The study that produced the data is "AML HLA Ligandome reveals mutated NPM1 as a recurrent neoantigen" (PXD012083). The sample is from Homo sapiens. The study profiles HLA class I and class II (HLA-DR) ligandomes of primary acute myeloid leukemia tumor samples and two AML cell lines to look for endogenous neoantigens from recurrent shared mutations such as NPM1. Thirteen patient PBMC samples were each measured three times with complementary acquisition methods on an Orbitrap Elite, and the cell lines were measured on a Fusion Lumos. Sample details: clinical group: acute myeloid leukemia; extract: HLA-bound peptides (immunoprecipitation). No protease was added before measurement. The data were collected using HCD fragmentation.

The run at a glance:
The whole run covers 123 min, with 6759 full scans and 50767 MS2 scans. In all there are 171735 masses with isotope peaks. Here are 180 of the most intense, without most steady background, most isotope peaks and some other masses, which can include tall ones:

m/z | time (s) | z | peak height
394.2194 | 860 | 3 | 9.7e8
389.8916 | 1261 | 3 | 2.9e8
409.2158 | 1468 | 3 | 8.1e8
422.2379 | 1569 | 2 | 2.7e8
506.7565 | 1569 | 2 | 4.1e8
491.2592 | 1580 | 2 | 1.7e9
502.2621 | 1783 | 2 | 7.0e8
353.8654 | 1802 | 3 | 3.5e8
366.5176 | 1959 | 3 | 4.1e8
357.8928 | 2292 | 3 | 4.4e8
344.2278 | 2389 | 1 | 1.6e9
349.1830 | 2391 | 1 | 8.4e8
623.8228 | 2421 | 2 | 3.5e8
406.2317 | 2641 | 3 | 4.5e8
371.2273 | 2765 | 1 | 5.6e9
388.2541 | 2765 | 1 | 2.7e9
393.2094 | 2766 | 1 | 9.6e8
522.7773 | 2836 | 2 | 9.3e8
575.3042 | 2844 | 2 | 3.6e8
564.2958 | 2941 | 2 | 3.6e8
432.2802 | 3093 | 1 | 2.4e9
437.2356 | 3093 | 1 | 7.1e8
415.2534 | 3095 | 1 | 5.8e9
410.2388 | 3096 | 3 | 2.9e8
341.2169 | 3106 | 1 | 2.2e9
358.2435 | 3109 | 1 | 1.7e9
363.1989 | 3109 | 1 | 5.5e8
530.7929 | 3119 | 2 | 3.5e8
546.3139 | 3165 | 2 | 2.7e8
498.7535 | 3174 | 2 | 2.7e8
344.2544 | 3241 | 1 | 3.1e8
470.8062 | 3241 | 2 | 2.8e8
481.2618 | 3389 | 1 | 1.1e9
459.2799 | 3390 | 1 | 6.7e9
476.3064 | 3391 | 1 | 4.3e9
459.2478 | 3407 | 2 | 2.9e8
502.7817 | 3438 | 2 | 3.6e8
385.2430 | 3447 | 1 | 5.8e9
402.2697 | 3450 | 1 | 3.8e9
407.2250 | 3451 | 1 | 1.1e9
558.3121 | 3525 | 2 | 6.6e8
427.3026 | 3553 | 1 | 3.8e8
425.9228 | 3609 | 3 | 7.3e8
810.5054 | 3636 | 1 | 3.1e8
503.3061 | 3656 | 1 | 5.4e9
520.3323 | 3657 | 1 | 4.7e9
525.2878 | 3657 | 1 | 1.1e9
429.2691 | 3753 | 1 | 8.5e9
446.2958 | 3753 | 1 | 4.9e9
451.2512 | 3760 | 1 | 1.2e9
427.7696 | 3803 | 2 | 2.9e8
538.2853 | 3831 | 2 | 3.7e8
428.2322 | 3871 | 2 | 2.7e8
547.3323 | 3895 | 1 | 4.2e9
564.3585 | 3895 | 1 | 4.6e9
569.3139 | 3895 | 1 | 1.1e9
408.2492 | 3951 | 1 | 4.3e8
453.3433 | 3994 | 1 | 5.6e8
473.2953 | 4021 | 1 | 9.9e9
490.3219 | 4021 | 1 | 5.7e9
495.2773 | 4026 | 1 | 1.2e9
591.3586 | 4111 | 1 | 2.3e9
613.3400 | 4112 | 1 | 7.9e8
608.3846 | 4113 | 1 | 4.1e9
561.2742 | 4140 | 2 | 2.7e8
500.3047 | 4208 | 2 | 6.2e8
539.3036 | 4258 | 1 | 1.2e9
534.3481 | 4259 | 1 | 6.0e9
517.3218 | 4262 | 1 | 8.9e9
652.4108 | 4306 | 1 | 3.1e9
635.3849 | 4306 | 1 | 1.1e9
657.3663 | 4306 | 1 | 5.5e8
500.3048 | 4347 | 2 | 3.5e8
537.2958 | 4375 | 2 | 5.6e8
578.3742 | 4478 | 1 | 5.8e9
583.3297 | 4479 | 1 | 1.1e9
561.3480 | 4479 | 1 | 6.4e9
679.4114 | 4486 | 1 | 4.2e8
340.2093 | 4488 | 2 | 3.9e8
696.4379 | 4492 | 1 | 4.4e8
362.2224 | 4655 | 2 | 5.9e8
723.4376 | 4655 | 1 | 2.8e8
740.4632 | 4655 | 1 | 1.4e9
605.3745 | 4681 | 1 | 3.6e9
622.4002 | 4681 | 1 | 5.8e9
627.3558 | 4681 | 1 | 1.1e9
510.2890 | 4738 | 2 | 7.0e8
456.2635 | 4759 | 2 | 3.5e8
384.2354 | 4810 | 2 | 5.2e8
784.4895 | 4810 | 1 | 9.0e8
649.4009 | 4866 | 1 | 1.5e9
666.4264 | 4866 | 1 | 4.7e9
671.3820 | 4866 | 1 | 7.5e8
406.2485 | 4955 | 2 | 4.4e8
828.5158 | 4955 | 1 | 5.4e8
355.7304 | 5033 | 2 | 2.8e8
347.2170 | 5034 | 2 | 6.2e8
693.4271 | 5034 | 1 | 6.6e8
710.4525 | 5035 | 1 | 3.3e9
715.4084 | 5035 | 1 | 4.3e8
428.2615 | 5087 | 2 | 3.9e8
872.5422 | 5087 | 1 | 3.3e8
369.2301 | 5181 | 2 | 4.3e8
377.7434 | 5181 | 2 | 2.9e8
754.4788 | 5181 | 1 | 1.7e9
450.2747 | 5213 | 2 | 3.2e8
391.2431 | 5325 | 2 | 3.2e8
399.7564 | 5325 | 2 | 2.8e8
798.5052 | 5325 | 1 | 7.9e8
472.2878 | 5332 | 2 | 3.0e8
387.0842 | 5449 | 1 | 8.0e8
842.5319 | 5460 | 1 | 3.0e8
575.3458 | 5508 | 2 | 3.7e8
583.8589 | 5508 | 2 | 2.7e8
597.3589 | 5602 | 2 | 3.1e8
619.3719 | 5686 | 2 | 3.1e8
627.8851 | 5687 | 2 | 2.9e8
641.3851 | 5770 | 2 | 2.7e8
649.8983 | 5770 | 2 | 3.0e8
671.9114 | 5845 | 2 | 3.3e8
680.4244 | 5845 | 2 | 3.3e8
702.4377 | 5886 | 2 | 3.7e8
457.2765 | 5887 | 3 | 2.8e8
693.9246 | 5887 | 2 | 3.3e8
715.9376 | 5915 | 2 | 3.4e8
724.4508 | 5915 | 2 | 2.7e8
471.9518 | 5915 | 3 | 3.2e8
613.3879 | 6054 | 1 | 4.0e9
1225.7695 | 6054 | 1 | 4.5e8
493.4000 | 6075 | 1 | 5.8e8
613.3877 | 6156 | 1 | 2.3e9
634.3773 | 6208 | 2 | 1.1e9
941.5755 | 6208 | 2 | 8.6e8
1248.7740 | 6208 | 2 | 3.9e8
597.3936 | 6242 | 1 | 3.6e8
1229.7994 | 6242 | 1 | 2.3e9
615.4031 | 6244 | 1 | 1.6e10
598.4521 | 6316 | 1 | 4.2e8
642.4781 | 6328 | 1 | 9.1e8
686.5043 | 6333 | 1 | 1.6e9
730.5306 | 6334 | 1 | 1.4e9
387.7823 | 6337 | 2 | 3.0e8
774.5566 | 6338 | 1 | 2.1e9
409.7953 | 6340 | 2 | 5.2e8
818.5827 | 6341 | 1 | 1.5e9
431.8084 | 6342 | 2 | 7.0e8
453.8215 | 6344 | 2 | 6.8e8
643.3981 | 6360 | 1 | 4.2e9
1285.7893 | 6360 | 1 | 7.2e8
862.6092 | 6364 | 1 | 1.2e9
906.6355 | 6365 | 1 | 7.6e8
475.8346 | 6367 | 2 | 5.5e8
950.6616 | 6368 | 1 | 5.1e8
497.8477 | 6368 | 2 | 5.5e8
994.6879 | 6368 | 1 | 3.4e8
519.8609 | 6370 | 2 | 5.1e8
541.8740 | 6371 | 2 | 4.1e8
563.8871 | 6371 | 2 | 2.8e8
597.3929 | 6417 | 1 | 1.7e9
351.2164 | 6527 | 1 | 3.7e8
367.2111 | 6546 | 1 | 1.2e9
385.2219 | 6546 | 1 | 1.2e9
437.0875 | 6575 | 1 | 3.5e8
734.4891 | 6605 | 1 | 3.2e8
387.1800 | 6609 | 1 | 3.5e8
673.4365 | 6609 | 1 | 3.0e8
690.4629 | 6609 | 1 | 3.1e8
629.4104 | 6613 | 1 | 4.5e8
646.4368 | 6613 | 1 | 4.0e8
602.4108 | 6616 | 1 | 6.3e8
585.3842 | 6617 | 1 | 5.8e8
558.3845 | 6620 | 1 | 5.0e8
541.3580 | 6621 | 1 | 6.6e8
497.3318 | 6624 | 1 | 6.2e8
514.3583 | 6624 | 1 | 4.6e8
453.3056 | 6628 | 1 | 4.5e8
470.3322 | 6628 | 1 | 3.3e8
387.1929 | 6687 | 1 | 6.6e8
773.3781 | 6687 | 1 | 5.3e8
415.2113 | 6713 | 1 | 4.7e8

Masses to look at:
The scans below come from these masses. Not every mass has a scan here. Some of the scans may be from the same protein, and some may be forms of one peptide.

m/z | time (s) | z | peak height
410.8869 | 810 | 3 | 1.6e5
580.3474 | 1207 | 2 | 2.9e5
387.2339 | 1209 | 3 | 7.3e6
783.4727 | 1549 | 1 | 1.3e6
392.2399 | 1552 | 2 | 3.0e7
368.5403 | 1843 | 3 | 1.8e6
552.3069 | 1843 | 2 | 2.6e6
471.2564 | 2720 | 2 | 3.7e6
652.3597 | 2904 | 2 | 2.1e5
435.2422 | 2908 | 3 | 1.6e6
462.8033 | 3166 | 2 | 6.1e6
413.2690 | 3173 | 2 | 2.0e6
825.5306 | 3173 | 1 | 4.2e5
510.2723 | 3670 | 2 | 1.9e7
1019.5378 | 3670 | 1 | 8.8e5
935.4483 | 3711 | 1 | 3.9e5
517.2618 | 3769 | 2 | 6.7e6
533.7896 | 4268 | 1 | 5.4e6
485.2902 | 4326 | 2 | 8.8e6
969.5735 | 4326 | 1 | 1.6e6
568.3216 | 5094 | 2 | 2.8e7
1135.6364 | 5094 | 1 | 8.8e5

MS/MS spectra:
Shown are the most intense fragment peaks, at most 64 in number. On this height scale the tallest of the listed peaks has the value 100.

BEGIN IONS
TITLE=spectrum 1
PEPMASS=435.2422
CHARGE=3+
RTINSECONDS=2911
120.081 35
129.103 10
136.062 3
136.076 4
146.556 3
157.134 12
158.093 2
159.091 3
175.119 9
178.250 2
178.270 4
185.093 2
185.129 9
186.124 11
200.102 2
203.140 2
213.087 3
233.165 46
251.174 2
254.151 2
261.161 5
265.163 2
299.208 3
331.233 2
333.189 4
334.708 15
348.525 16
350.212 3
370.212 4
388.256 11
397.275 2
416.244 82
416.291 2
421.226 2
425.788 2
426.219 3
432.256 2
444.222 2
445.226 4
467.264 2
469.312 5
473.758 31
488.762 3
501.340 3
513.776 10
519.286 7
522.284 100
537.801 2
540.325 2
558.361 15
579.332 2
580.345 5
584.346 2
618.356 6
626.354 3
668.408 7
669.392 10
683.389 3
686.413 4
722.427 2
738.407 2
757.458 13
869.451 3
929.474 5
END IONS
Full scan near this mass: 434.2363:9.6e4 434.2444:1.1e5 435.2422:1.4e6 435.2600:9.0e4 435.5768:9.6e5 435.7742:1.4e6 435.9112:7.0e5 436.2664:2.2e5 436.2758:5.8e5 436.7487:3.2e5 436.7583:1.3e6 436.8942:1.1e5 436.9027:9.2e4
Peaks accounted for: 522.284 [y10 2+], 416.244 [y8 2+], 233.165 [a2], 120.081 [immonium F], 473.758 [y9 2+], 348.525 [y10 3+], 513.776 [y10-NH3 2+], 175.119 [y1], 519.286 [y5], 618.356 [y6], 261.161 [b2], 929.474 [y9-NH3], 333.189 [y3], 213.087 [int. PD], 185.093 [int. PD-CO], 432.256 [y4], 158.093 [y1-NH3]
Suggested sequence: FIPDGRVSVSAR
Certainty: 99%
Further peaks fit a co-eluting peptide: IAQGIGKLA (2+, m/z 435.77): 185.129 [b2], 203.140 [y2], 331.233 [y3], 370.212 [b4], 388.256 [y4], 501.340 [y5], 558.361 [y6], 668.408 [b7], 757.458 [y8]

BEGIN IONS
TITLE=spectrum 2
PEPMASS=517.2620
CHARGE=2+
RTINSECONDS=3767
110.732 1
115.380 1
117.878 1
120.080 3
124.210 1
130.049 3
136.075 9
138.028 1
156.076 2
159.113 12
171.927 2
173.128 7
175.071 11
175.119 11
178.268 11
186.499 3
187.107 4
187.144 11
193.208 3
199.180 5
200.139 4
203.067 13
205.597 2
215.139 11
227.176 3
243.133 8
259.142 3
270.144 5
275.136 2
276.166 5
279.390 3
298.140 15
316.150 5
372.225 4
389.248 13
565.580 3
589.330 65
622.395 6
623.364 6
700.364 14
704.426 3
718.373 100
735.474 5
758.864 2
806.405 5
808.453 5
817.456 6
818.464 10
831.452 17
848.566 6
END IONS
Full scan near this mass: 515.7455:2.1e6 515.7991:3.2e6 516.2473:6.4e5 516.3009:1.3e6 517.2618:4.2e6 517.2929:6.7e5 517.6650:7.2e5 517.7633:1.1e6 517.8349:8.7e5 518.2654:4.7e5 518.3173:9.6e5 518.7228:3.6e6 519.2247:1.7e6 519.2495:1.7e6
Peaks accounted for: 718.373 [y6], 589.330 [y5], 831.452 [y7], 298.140 [b3-H2O], 700.364 [y6-H2O], 389.248 [y3], 203.067 [b2], 215.139 [int. LT], 175.071 [a2], 175.119 [y1], 187.144 [int. LT-CO], 243.133 [int. IE], 316.150 [b3], 276.166 [y2], 372.225 [y3-NH3], 259.142 [y2-NH3]
Suggested sequence: DSIEAELTR
Certainty: 99%

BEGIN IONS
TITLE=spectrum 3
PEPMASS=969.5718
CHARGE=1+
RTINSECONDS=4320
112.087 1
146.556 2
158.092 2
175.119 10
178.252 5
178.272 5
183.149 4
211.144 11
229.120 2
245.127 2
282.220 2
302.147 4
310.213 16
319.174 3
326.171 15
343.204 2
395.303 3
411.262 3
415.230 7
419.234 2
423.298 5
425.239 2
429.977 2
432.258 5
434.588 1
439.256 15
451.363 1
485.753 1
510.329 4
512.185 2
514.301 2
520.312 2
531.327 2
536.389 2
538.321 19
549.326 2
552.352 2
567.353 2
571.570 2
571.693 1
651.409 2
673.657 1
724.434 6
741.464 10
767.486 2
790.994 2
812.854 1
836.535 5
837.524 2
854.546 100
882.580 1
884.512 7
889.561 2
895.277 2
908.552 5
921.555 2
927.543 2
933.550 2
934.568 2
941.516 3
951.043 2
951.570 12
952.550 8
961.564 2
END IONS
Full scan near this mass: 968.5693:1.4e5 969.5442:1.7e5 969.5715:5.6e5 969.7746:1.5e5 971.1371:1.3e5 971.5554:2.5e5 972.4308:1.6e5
Peaks accounted for: 854.546 [y8], 538.321 [b5], 310.213 [int. PLV], 439.256 [b4], 326.171 [b3], 951.570 [precursor-H2O], 211.144 [int. LP], 741.464 [y7], 175.119 [y1], 952.550 [precursor-NH3], 415.230 [y4-NH3], 724.434 [y7-NH3], 423.298 [int. LPLV], 836.535 [y8-H2O], 432.258 [y4], 183.149 [int. LP-CO], 510.329 [a5], 319.174 [y3], 411.262 [a4], 651.409 [b6], 514.301 [y5-NH3], 837.524 [y8-NH3], 531.327 [y5], 567.353 [int. PLVIGS], 229.120 [b2], 520.312 [b5-H2O], 112.087 [immonium R-NH3]
Suggested sequence: DLPLVIGSR
Certainty: 99%

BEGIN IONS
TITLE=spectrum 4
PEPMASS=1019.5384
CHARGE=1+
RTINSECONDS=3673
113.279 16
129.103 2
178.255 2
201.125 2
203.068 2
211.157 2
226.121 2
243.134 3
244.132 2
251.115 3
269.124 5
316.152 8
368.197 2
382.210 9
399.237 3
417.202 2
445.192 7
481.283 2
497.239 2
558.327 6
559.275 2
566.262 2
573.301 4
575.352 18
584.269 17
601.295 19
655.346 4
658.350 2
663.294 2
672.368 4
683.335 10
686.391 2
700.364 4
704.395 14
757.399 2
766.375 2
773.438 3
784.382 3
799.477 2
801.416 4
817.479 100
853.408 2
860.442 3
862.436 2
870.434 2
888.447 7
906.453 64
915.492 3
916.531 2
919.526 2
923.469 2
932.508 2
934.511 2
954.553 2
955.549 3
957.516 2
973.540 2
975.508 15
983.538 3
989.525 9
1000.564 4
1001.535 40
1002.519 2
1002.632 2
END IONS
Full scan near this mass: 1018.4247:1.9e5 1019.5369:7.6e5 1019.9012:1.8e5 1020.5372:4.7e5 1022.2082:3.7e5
Peaks accounted for: 817.479 [y7], 1001.535 [precursor-H2O], 601.295 [b5], 575.352 [y5], 584.269 [b5-NH3], 704.395 [y6], 683.335 [b6-NH3], 316.152 [b3], 445.192 [b4], 888.447 [b8], 558.327 [y5-NH3], 700.364 [b6], 801.416 [b7], 672.368 [a6], 573.301 [a5], 243.134 [int. LE], 784.382 [b7-NH3], 399.237 [int. LER], 870.434 [b8-H2O], 417.202 [a4], 686.391 [y6-H2O], 1002.519 [precursor-NH3], 799.477 [y7-H2O], 201.125 [y2-H2O], 932.508 [y8], 203.068 [b2]
Suggested sequence: SDLERVTSL
Certainty: 99%

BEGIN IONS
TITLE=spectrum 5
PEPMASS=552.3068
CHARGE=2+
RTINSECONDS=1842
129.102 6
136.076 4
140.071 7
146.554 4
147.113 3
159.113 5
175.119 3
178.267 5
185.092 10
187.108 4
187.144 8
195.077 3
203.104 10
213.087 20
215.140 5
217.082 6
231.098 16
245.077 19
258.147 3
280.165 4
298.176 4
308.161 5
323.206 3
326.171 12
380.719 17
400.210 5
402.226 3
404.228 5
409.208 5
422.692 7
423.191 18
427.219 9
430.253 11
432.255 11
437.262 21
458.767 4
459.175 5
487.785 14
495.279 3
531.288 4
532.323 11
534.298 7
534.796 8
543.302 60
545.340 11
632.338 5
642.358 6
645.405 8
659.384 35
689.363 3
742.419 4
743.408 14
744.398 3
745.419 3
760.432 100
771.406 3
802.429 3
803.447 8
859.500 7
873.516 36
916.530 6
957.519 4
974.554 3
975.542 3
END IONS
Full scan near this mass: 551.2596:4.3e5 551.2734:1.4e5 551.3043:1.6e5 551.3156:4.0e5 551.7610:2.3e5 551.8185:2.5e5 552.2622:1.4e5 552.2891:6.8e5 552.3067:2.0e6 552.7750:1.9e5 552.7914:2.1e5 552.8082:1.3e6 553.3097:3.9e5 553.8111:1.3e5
Peaks accounted for: 760.432 [y6], 543.302 [precursor-H2O 2+], 873.516 [y7], 659.384 [y5], 437.262 [y7 2+], 213.087 [b2-H2O], 380.719 [y6 2+], 231.098 [b2], 487.785 [y8 2+], 743.408 [y6-NH3], 326.171 [b3-H2O], 432.255 [y3], 545.340 [y4], 203.104 [a2], 427.219 [b4-H2O], 187.144 [int. TI-CO], 642.358 [y5-NH3], 129.102 [y1-H2O], 215.140 [int. TI], 742.419 [y6-H2O], 147.113 [y1], 258.147 [y2-H2O], 974.554 [y8]
Suggested sequence: ETITNIREK
Certainty: 99%

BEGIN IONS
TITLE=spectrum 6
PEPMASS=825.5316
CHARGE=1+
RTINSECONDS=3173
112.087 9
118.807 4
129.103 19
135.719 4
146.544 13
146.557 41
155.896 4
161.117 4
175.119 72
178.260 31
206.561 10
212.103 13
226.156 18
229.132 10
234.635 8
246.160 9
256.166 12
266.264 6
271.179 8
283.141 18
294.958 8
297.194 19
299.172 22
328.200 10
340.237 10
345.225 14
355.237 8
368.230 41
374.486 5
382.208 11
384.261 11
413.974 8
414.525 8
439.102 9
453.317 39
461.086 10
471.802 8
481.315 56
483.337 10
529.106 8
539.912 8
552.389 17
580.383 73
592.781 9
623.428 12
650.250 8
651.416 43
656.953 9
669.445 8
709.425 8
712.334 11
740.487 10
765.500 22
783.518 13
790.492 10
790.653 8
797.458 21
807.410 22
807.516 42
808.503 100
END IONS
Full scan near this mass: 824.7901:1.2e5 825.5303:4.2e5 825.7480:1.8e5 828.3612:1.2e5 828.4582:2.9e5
Peaks accounted for: 808.503 [precursor-NH3], 580.383 [b6], 175.119 [y1], 481.315 [b5], 651.416 [b7], 807.516 [precursor-H2O], 368.230 [b4], 453.317 [a5], 297.194 [b3], 226.156 [b2], 552.389 [a6], 345.225 [y3], 623.428 [a7], 256.166 [int. AAI], 384.261 [int. KAAI], 340.237 [a4], 246.160 [y2], 112.087 [immonium R-NH3], 271.179 [int. KAA], 355.237 [int. AAIV]
Suggested sequence: PKAAIVAR
Certainty: 98%

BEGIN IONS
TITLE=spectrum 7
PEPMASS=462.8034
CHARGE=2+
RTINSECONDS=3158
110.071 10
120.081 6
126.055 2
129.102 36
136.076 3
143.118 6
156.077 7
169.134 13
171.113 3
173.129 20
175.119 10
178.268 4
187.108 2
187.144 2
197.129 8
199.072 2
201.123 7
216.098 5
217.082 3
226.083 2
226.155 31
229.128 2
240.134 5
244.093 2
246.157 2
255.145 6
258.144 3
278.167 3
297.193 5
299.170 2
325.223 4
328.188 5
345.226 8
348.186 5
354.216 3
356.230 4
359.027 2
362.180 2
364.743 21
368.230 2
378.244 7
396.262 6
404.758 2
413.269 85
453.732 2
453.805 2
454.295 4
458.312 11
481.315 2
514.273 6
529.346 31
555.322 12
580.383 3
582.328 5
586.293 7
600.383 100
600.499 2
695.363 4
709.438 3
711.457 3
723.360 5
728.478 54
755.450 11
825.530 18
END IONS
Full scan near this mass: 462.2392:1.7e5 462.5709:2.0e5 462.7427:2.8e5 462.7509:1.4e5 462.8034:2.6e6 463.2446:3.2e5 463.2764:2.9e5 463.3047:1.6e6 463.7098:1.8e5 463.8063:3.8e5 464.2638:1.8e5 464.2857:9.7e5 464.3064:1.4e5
Relative to scan 6, this peptide measures about 99.07 Da heavier. The peaks in common include that scan's y1, y2 and y3. Shifted by that mass: scan 6's b2 to 325.223 (b3 here), b3 to 396.262 (b4 here), b5 to 580.383 (b6 here).
Peaks accounted for: 600.383 [y6], 413.269 [y8 2+], 728.478 [y7], 529.346 [y5], 226.155 [int. PK], 364.743 [y7 2+], 825.530 [y8], 169.134 [a2], 458.312 [y4], 175.119 [y1], 345.226 [y3], 197.129 [b2], 396.262 [b4], 143.118 [int. VA-CO], 297.193 [int. PKA], 325.223 [b3], 454.295 [precursor-NH3 2+], 356.230 [y7-NH3 2+], 171.113 [int. VA], 711.457 [y7-NH3], 580.383 [b6], 481.315 [int. PKAAI], 368.230 [int. PKAA], 229.128 [y2-NH3], 246.157 [y2], 404.758 [y8-NH3 2+]
Suggested sequence: VPKAAIVAR
Certainty: 99%

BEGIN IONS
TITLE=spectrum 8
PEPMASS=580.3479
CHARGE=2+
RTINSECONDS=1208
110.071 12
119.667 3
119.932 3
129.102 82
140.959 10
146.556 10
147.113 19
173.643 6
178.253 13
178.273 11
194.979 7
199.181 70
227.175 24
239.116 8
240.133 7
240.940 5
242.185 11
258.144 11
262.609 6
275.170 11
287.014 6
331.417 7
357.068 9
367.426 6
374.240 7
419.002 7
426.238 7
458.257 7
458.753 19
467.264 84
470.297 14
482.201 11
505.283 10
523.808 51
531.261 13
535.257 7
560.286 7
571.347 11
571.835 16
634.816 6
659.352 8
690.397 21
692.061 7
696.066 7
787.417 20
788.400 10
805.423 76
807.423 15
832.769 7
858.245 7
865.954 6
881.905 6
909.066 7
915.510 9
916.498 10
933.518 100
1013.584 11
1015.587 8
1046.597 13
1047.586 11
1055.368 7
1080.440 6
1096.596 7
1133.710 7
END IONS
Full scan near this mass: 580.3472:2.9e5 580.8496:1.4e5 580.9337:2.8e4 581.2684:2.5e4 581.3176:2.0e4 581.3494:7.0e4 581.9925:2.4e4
Peaks accounted for: 933.518 [y8], 467.264 [y8 2+], 129.102 [y1-H2O], 805.423 [y7], 199.181 [a2], 523.808 [y9 2+], 227.175 [b2], 690.397 [y6], 787.417 [y7-H2O], 147.113 [y1], 458.753 [y8-NH3 2+], 571.835 [precursor-NH3 2+], 470.297 [b4], 1046.597 [y9], 242.185 [int. LK], 275.170 [y2], 258.144 [y2-NH3], 1013.584 [b9], 571.347 [precursor-H2O 2+], 788.400 [y7-NH3], 505.283 [y4], 916.498 [y8-NH3], 915.510 [y8-H2O], 458.257 [y8-H2O 2+], 374.240 [y3]
Suggested sequence: ILKDGKMVQK
Certainty: 99%

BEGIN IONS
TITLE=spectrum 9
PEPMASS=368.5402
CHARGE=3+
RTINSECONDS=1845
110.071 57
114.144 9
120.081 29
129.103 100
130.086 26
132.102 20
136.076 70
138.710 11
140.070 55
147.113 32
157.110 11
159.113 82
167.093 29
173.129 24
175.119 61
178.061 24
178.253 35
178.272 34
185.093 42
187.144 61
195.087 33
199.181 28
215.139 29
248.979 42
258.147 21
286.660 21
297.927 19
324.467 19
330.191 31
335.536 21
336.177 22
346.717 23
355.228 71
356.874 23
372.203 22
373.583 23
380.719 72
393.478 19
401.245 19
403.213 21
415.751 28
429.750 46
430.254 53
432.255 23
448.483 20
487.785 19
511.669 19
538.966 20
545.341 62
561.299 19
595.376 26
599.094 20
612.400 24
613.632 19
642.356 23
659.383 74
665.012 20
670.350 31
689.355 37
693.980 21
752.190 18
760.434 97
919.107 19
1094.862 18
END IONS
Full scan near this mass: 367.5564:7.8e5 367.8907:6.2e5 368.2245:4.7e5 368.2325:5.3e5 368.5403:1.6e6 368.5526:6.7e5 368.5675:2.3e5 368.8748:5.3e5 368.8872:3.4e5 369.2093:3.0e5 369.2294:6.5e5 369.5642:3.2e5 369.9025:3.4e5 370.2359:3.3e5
The same neutral mass as scan 5, in a different charge state and at about the same time. Shared peaks include scan 5's y1, y3, y4, y5, y6, y6 2+ and y8 2+.
Peaks accounted for: 129.103 [y1-H2O], 760.434 [y6], 659.383 [y5], 380.719 [y6 2+], 545.341 [y4], 147.113 [y1], 330.191 [y5 2+], 130.086 [y1-NH3], 432.255 [y3], 642.356 [y5-NH3], 372.203 [y6-NH3 2+], 258.147 [y2-H2O], 487.785 [y8 2+]
Suggested sequence: ETITNIREK
Certainty: 99%

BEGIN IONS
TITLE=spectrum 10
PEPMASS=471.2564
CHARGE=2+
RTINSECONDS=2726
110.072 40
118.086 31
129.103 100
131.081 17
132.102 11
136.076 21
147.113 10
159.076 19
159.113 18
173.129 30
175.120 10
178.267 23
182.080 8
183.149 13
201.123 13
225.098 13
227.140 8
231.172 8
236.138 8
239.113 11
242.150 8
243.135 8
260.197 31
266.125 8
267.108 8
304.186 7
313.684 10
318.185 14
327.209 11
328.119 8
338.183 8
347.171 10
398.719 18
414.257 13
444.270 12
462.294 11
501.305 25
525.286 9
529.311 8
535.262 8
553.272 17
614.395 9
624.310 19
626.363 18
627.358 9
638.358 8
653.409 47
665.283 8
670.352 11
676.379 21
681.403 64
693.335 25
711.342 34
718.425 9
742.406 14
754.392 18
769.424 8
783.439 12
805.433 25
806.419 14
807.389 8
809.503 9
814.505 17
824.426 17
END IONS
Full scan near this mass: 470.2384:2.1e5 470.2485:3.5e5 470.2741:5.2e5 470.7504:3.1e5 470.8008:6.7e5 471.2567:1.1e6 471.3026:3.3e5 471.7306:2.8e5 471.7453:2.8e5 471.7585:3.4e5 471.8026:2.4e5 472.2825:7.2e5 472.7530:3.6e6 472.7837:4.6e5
Peaks accounted for: 110.072 [immonium H], 711.342 [b7], 118.086 [y1], 693.335 [b7-H2O], 624.310 [b6], 159.076 [b2], 824.426 [b8], 131.081 [a2], 806.419 [b8-H2O], 783.439 [y7], 670.352 [y6], 347.171 [b7-H2O 2+], 338.183 [int. LSH], 231.172 [y2]
Suggested sequence: ASLSHQSLV
Certainty: 99%

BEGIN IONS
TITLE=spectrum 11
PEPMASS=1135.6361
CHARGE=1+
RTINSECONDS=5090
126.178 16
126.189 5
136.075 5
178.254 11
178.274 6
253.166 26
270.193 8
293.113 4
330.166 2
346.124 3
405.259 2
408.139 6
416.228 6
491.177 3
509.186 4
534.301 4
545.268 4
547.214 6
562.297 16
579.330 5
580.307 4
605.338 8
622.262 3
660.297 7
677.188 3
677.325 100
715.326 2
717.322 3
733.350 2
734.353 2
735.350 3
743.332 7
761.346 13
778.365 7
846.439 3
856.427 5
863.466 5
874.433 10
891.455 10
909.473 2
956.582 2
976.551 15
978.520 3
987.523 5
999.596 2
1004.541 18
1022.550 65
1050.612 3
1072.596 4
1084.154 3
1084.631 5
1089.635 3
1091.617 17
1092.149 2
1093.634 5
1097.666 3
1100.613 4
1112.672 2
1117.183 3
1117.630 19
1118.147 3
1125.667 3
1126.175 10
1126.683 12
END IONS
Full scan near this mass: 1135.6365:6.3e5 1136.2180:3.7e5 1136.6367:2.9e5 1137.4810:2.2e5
Peaks accounted for: 677.325 [b5], 1022.550 [y8], 1117.630 [precursor-H2O], 1004.541 [b8], 562.297 [b4], 976.551 [a8], 761.346 [b6-NH3], 891.455 [b7], 874.433 [b7-NH3], 270.193 [b2], 778.365 [b6], 660.297 [b5-NH3], 408.139 [int. YED], 136.075 [immonium Y], 863.466 [a7], 987.523 [b8-NH3], 509.186 [int. YEDT], 534.301 [a4], 293.113 [int. YE], 545.268 [b4-NH3], 346.124 [int. EDT], 330.166 [int. DTL], 405.259 [a3]
Suggested sequence: LRYEDTLLL
Certainty: 99%

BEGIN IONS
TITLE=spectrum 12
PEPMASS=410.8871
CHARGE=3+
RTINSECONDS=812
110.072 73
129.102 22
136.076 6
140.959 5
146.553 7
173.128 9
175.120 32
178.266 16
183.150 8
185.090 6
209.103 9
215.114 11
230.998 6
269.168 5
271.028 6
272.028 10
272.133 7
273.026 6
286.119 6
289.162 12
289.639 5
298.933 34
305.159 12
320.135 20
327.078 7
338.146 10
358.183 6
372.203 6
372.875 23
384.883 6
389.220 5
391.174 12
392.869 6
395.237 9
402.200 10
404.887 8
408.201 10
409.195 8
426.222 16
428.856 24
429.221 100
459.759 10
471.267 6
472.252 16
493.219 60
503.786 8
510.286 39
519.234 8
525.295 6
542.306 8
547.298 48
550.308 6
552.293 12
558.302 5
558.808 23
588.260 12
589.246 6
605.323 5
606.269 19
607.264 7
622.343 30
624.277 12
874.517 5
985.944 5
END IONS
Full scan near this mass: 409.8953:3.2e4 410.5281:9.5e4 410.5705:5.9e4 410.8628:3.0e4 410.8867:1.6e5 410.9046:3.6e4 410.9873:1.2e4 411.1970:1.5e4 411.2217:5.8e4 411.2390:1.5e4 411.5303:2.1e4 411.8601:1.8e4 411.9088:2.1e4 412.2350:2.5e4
Peaks accounted for: 110.072 [immonium H], 547.298 [y9 2+], 175.120 [y1], 622.343 [y5], 472.252 [int. SIRD], 426.222 [y3], 305.159 [b5 2+], 289.162 [y2], 503.786 [y8 2+], 409.195 [y3-NH3], 404.887 [precursor-H2O 3+], 272.133 [y2-NH3], 525.295 [y4], 605.323 [y5-NH3]
Suggested sequence: HSIRDPVHNR
Certainty: 99%

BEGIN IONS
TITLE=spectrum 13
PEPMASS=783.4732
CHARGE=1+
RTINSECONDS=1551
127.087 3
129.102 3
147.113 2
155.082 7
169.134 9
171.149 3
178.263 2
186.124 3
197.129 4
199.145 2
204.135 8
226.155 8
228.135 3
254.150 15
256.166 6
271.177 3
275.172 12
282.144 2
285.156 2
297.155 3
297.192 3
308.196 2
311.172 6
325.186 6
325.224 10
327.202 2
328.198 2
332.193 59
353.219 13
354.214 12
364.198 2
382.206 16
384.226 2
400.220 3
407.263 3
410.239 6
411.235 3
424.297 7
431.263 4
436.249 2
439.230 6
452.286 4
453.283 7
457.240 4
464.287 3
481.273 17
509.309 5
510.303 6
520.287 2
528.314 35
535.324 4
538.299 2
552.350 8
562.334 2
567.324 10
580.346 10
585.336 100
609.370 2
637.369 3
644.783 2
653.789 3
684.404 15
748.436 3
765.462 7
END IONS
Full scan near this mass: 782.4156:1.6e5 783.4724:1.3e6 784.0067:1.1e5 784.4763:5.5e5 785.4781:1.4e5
Peaks accounted for: 585.336 [y7], 332.193 [y4], 528.314 [y6], 382.206 [int. PVGAG], 254.150 [int. VGP], 684.404 [y8], 353.219 [b4], 275.172 [y3], 580.346 [b7], 325.224 [a4], 169.134 [int. PV-CO], 204.135 [y2], 552.350 [a7], 765.462 [precursor-H2O], 155.082 [int. GP], 311.172 [int. GPVG], 256.166 [b3], 325.186 [int. PVGA], 509.309 [b6], 452.286 [b5], 431.263 [y5], 197.129 [int. PV], 637.369 [b8], 171.149 [a2], 127.087 [int. GP-CO], 228.135 [int. VGA], 129.102 [y1-H2O], 186.124 [y2-H2O], 285.156 [int. VGAG], 199.145 [b2], 562.334 [b7-H2O], 147.113 [y1], 609.370 [a8]
Suggested sequence: VVGPVGAGK
Certainty: 99%

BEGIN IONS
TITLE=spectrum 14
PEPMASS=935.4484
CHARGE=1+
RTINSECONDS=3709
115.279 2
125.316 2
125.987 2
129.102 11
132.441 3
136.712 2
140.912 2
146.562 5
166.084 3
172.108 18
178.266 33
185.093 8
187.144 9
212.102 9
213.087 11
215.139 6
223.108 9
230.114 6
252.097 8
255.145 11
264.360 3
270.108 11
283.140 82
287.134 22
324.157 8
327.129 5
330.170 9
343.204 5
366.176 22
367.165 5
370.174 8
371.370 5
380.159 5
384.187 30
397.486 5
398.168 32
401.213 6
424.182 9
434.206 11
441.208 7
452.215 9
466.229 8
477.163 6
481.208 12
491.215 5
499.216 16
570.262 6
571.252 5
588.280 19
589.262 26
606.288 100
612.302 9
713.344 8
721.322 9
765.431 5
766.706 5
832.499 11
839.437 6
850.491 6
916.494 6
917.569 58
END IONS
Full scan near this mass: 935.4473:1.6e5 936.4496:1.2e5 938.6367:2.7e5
Peaks accounted for: 606.288 [y6], 283.140 [int. PGQ], 398.168 [int. DPGQ], 384.187 [int. PGQT], 589.262 [y6-NH3], 287.134 [int. GQT], 588.280 [y6-H2O], 434.206 [y4-H2O], 270.108 [int. DPG], 721.322 [y7], 612.302 [b6], 187.144 [a2], 330.170 [b3], 452.215 [y4], 223.108 [y2], 713.344 [b7], 324.157 [y3], 466.229 [b5-H2O], 441.208 [int. PGQTG], 215.139 [b2], 166.084 [y1]
Suggested sequence: TIDPGQTGF
Certainty: 99%

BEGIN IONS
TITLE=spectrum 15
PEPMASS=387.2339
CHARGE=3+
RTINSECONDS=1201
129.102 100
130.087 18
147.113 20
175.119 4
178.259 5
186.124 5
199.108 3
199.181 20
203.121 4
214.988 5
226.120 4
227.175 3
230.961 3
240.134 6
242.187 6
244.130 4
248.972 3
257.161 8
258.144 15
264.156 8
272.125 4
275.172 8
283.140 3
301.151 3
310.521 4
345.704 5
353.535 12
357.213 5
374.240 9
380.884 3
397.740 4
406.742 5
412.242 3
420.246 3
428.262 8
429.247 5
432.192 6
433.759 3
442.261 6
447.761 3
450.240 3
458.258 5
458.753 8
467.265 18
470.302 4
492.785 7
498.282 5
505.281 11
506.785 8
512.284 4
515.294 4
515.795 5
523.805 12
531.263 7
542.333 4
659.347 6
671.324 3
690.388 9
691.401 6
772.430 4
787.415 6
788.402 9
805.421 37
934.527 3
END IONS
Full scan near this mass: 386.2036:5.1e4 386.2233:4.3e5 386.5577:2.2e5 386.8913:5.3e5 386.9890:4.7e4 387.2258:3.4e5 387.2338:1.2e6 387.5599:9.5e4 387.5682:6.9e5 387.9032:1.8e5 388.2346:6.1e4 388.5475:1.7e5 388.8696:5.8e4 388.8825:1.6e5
The same neutral mass as scan 8, in a different charge state and at about the same time. Recurring here: scan 8's y1, y2, y3, y4, y6, y7, y8 2+ and y9 2+.
Peaks accounted for: 129.102 [y1-H2O], 805.421 [y7], 199.181 [a2], 147.113 [y1], 130.087 [y1-NH3], 467.265 [y8 2+], 258.144 [y2-NH3], 523.805 [y9 2+], 505.281 [y4], 690.388 [y6], 374.240 [y3], 788.402 [y7-NH3], 275.172 [y2], 257.161 [y2-H2O], 458.753 [y8-NH3 2+], 787.415 [y7-H2O], 242.187 [int. LK], 432.192 [int. DGKM], 357.213 [y3-NH3], 186.124 [int. GK], 458.258 [y8-H2O 2+], 515.795 [y9-NH3 2+ 13C], 345.704 [y6 2+], 429.247 [int. KDGK], 498.282 [b9-H2O 2+], 515.294 [y9-NH3 2+], 470.302 [b4], 244.130 [int. KD], 227.175 [b2], 301.151 [int. KDG]
Suggested sequence: ILKDGKMVQK
Certainty: 99%

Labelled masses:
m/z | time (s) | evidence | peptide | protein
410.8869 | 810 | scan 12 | HSIRDPVHNR | ANAPC1
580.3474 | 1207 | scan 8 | ILKDGKMVQK | ABCC4
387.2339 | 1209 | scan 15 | ILKDGKMVQK | ABCC4
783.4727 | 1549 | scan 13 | VVGPVGAGK | ABCC4 (or a close relative)
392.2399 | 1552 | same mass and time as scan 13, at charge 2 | VVGPVGAGK | ABCC4 (or a close relative)
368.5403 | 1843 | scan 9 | ETITNIREK | ANAPC1
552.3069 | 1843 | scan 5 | ETITNIREK | ANAPC1
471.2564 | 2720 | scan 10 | ASLSHQSLV | HAUS1
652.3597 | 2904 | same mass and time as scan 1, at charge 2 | FIPDGRVSVSAR | TXNIP
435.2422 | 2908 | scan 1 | FIPDGRVSVSAR | TXNIP
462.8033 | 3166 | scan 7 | VPKAAIVAR | TXNIP
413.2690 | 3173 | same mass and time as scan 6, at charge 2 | PKAAIVAR | TXNIP
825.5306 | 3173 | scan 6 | PKAAIVAR | TXNIP
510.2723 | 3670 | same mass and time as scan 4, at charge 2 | SDLERVTSL | HMBOX1
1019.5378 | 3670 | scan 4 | SDLERVTSL | HMBOX1
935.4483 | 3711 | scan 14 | TIDPGQTGF | ANAPC1
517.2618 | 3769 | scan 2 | DSIEAELTR | HAUS1
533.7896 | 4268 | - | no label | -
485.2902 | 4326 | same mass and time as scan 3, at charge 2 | DLPLVIGSR | TXNIP
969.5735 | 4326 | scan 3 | DLPLVIGSR | TXNIP
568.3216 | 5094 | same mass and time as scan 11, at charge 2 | LRYEDTLLL | TXNIP
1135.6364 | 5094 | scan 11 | LRYEDTLLL | TXNIP

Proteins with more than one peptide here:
- Scans 1, 3, 6, 7 and 11: 5 peptides of Thioredoxin-interacting protein (TXNIP, Q9H3M7). These scans cover residues 70-78, 172-183, 210-218 and 291-299 of its 391 residues.
- Scans 2 and 10: 2 peptides of HAUS augmin-like complex subunit 1 (HAUS1, Q96CS2). These scans cover residues 210-218 and 263-271 of its 278 residues.
- Scans 5, 9, 12 and 14: 3 peptides of Anaphase-promoting complex subunit 1 (ANAPC1, Q9H1A4). These scans cover residues 415-423, 585-594 and 822-830 of its 1944 residues.
- Scans 8, 13 and 15: 2 peptides of ATP-binding cassette sub-family C member 4 (ABCC4, O15439). These scans cover residues 443-451 and 605-614 of its 1325 residues. 1 of the peptides could also come from a close relative.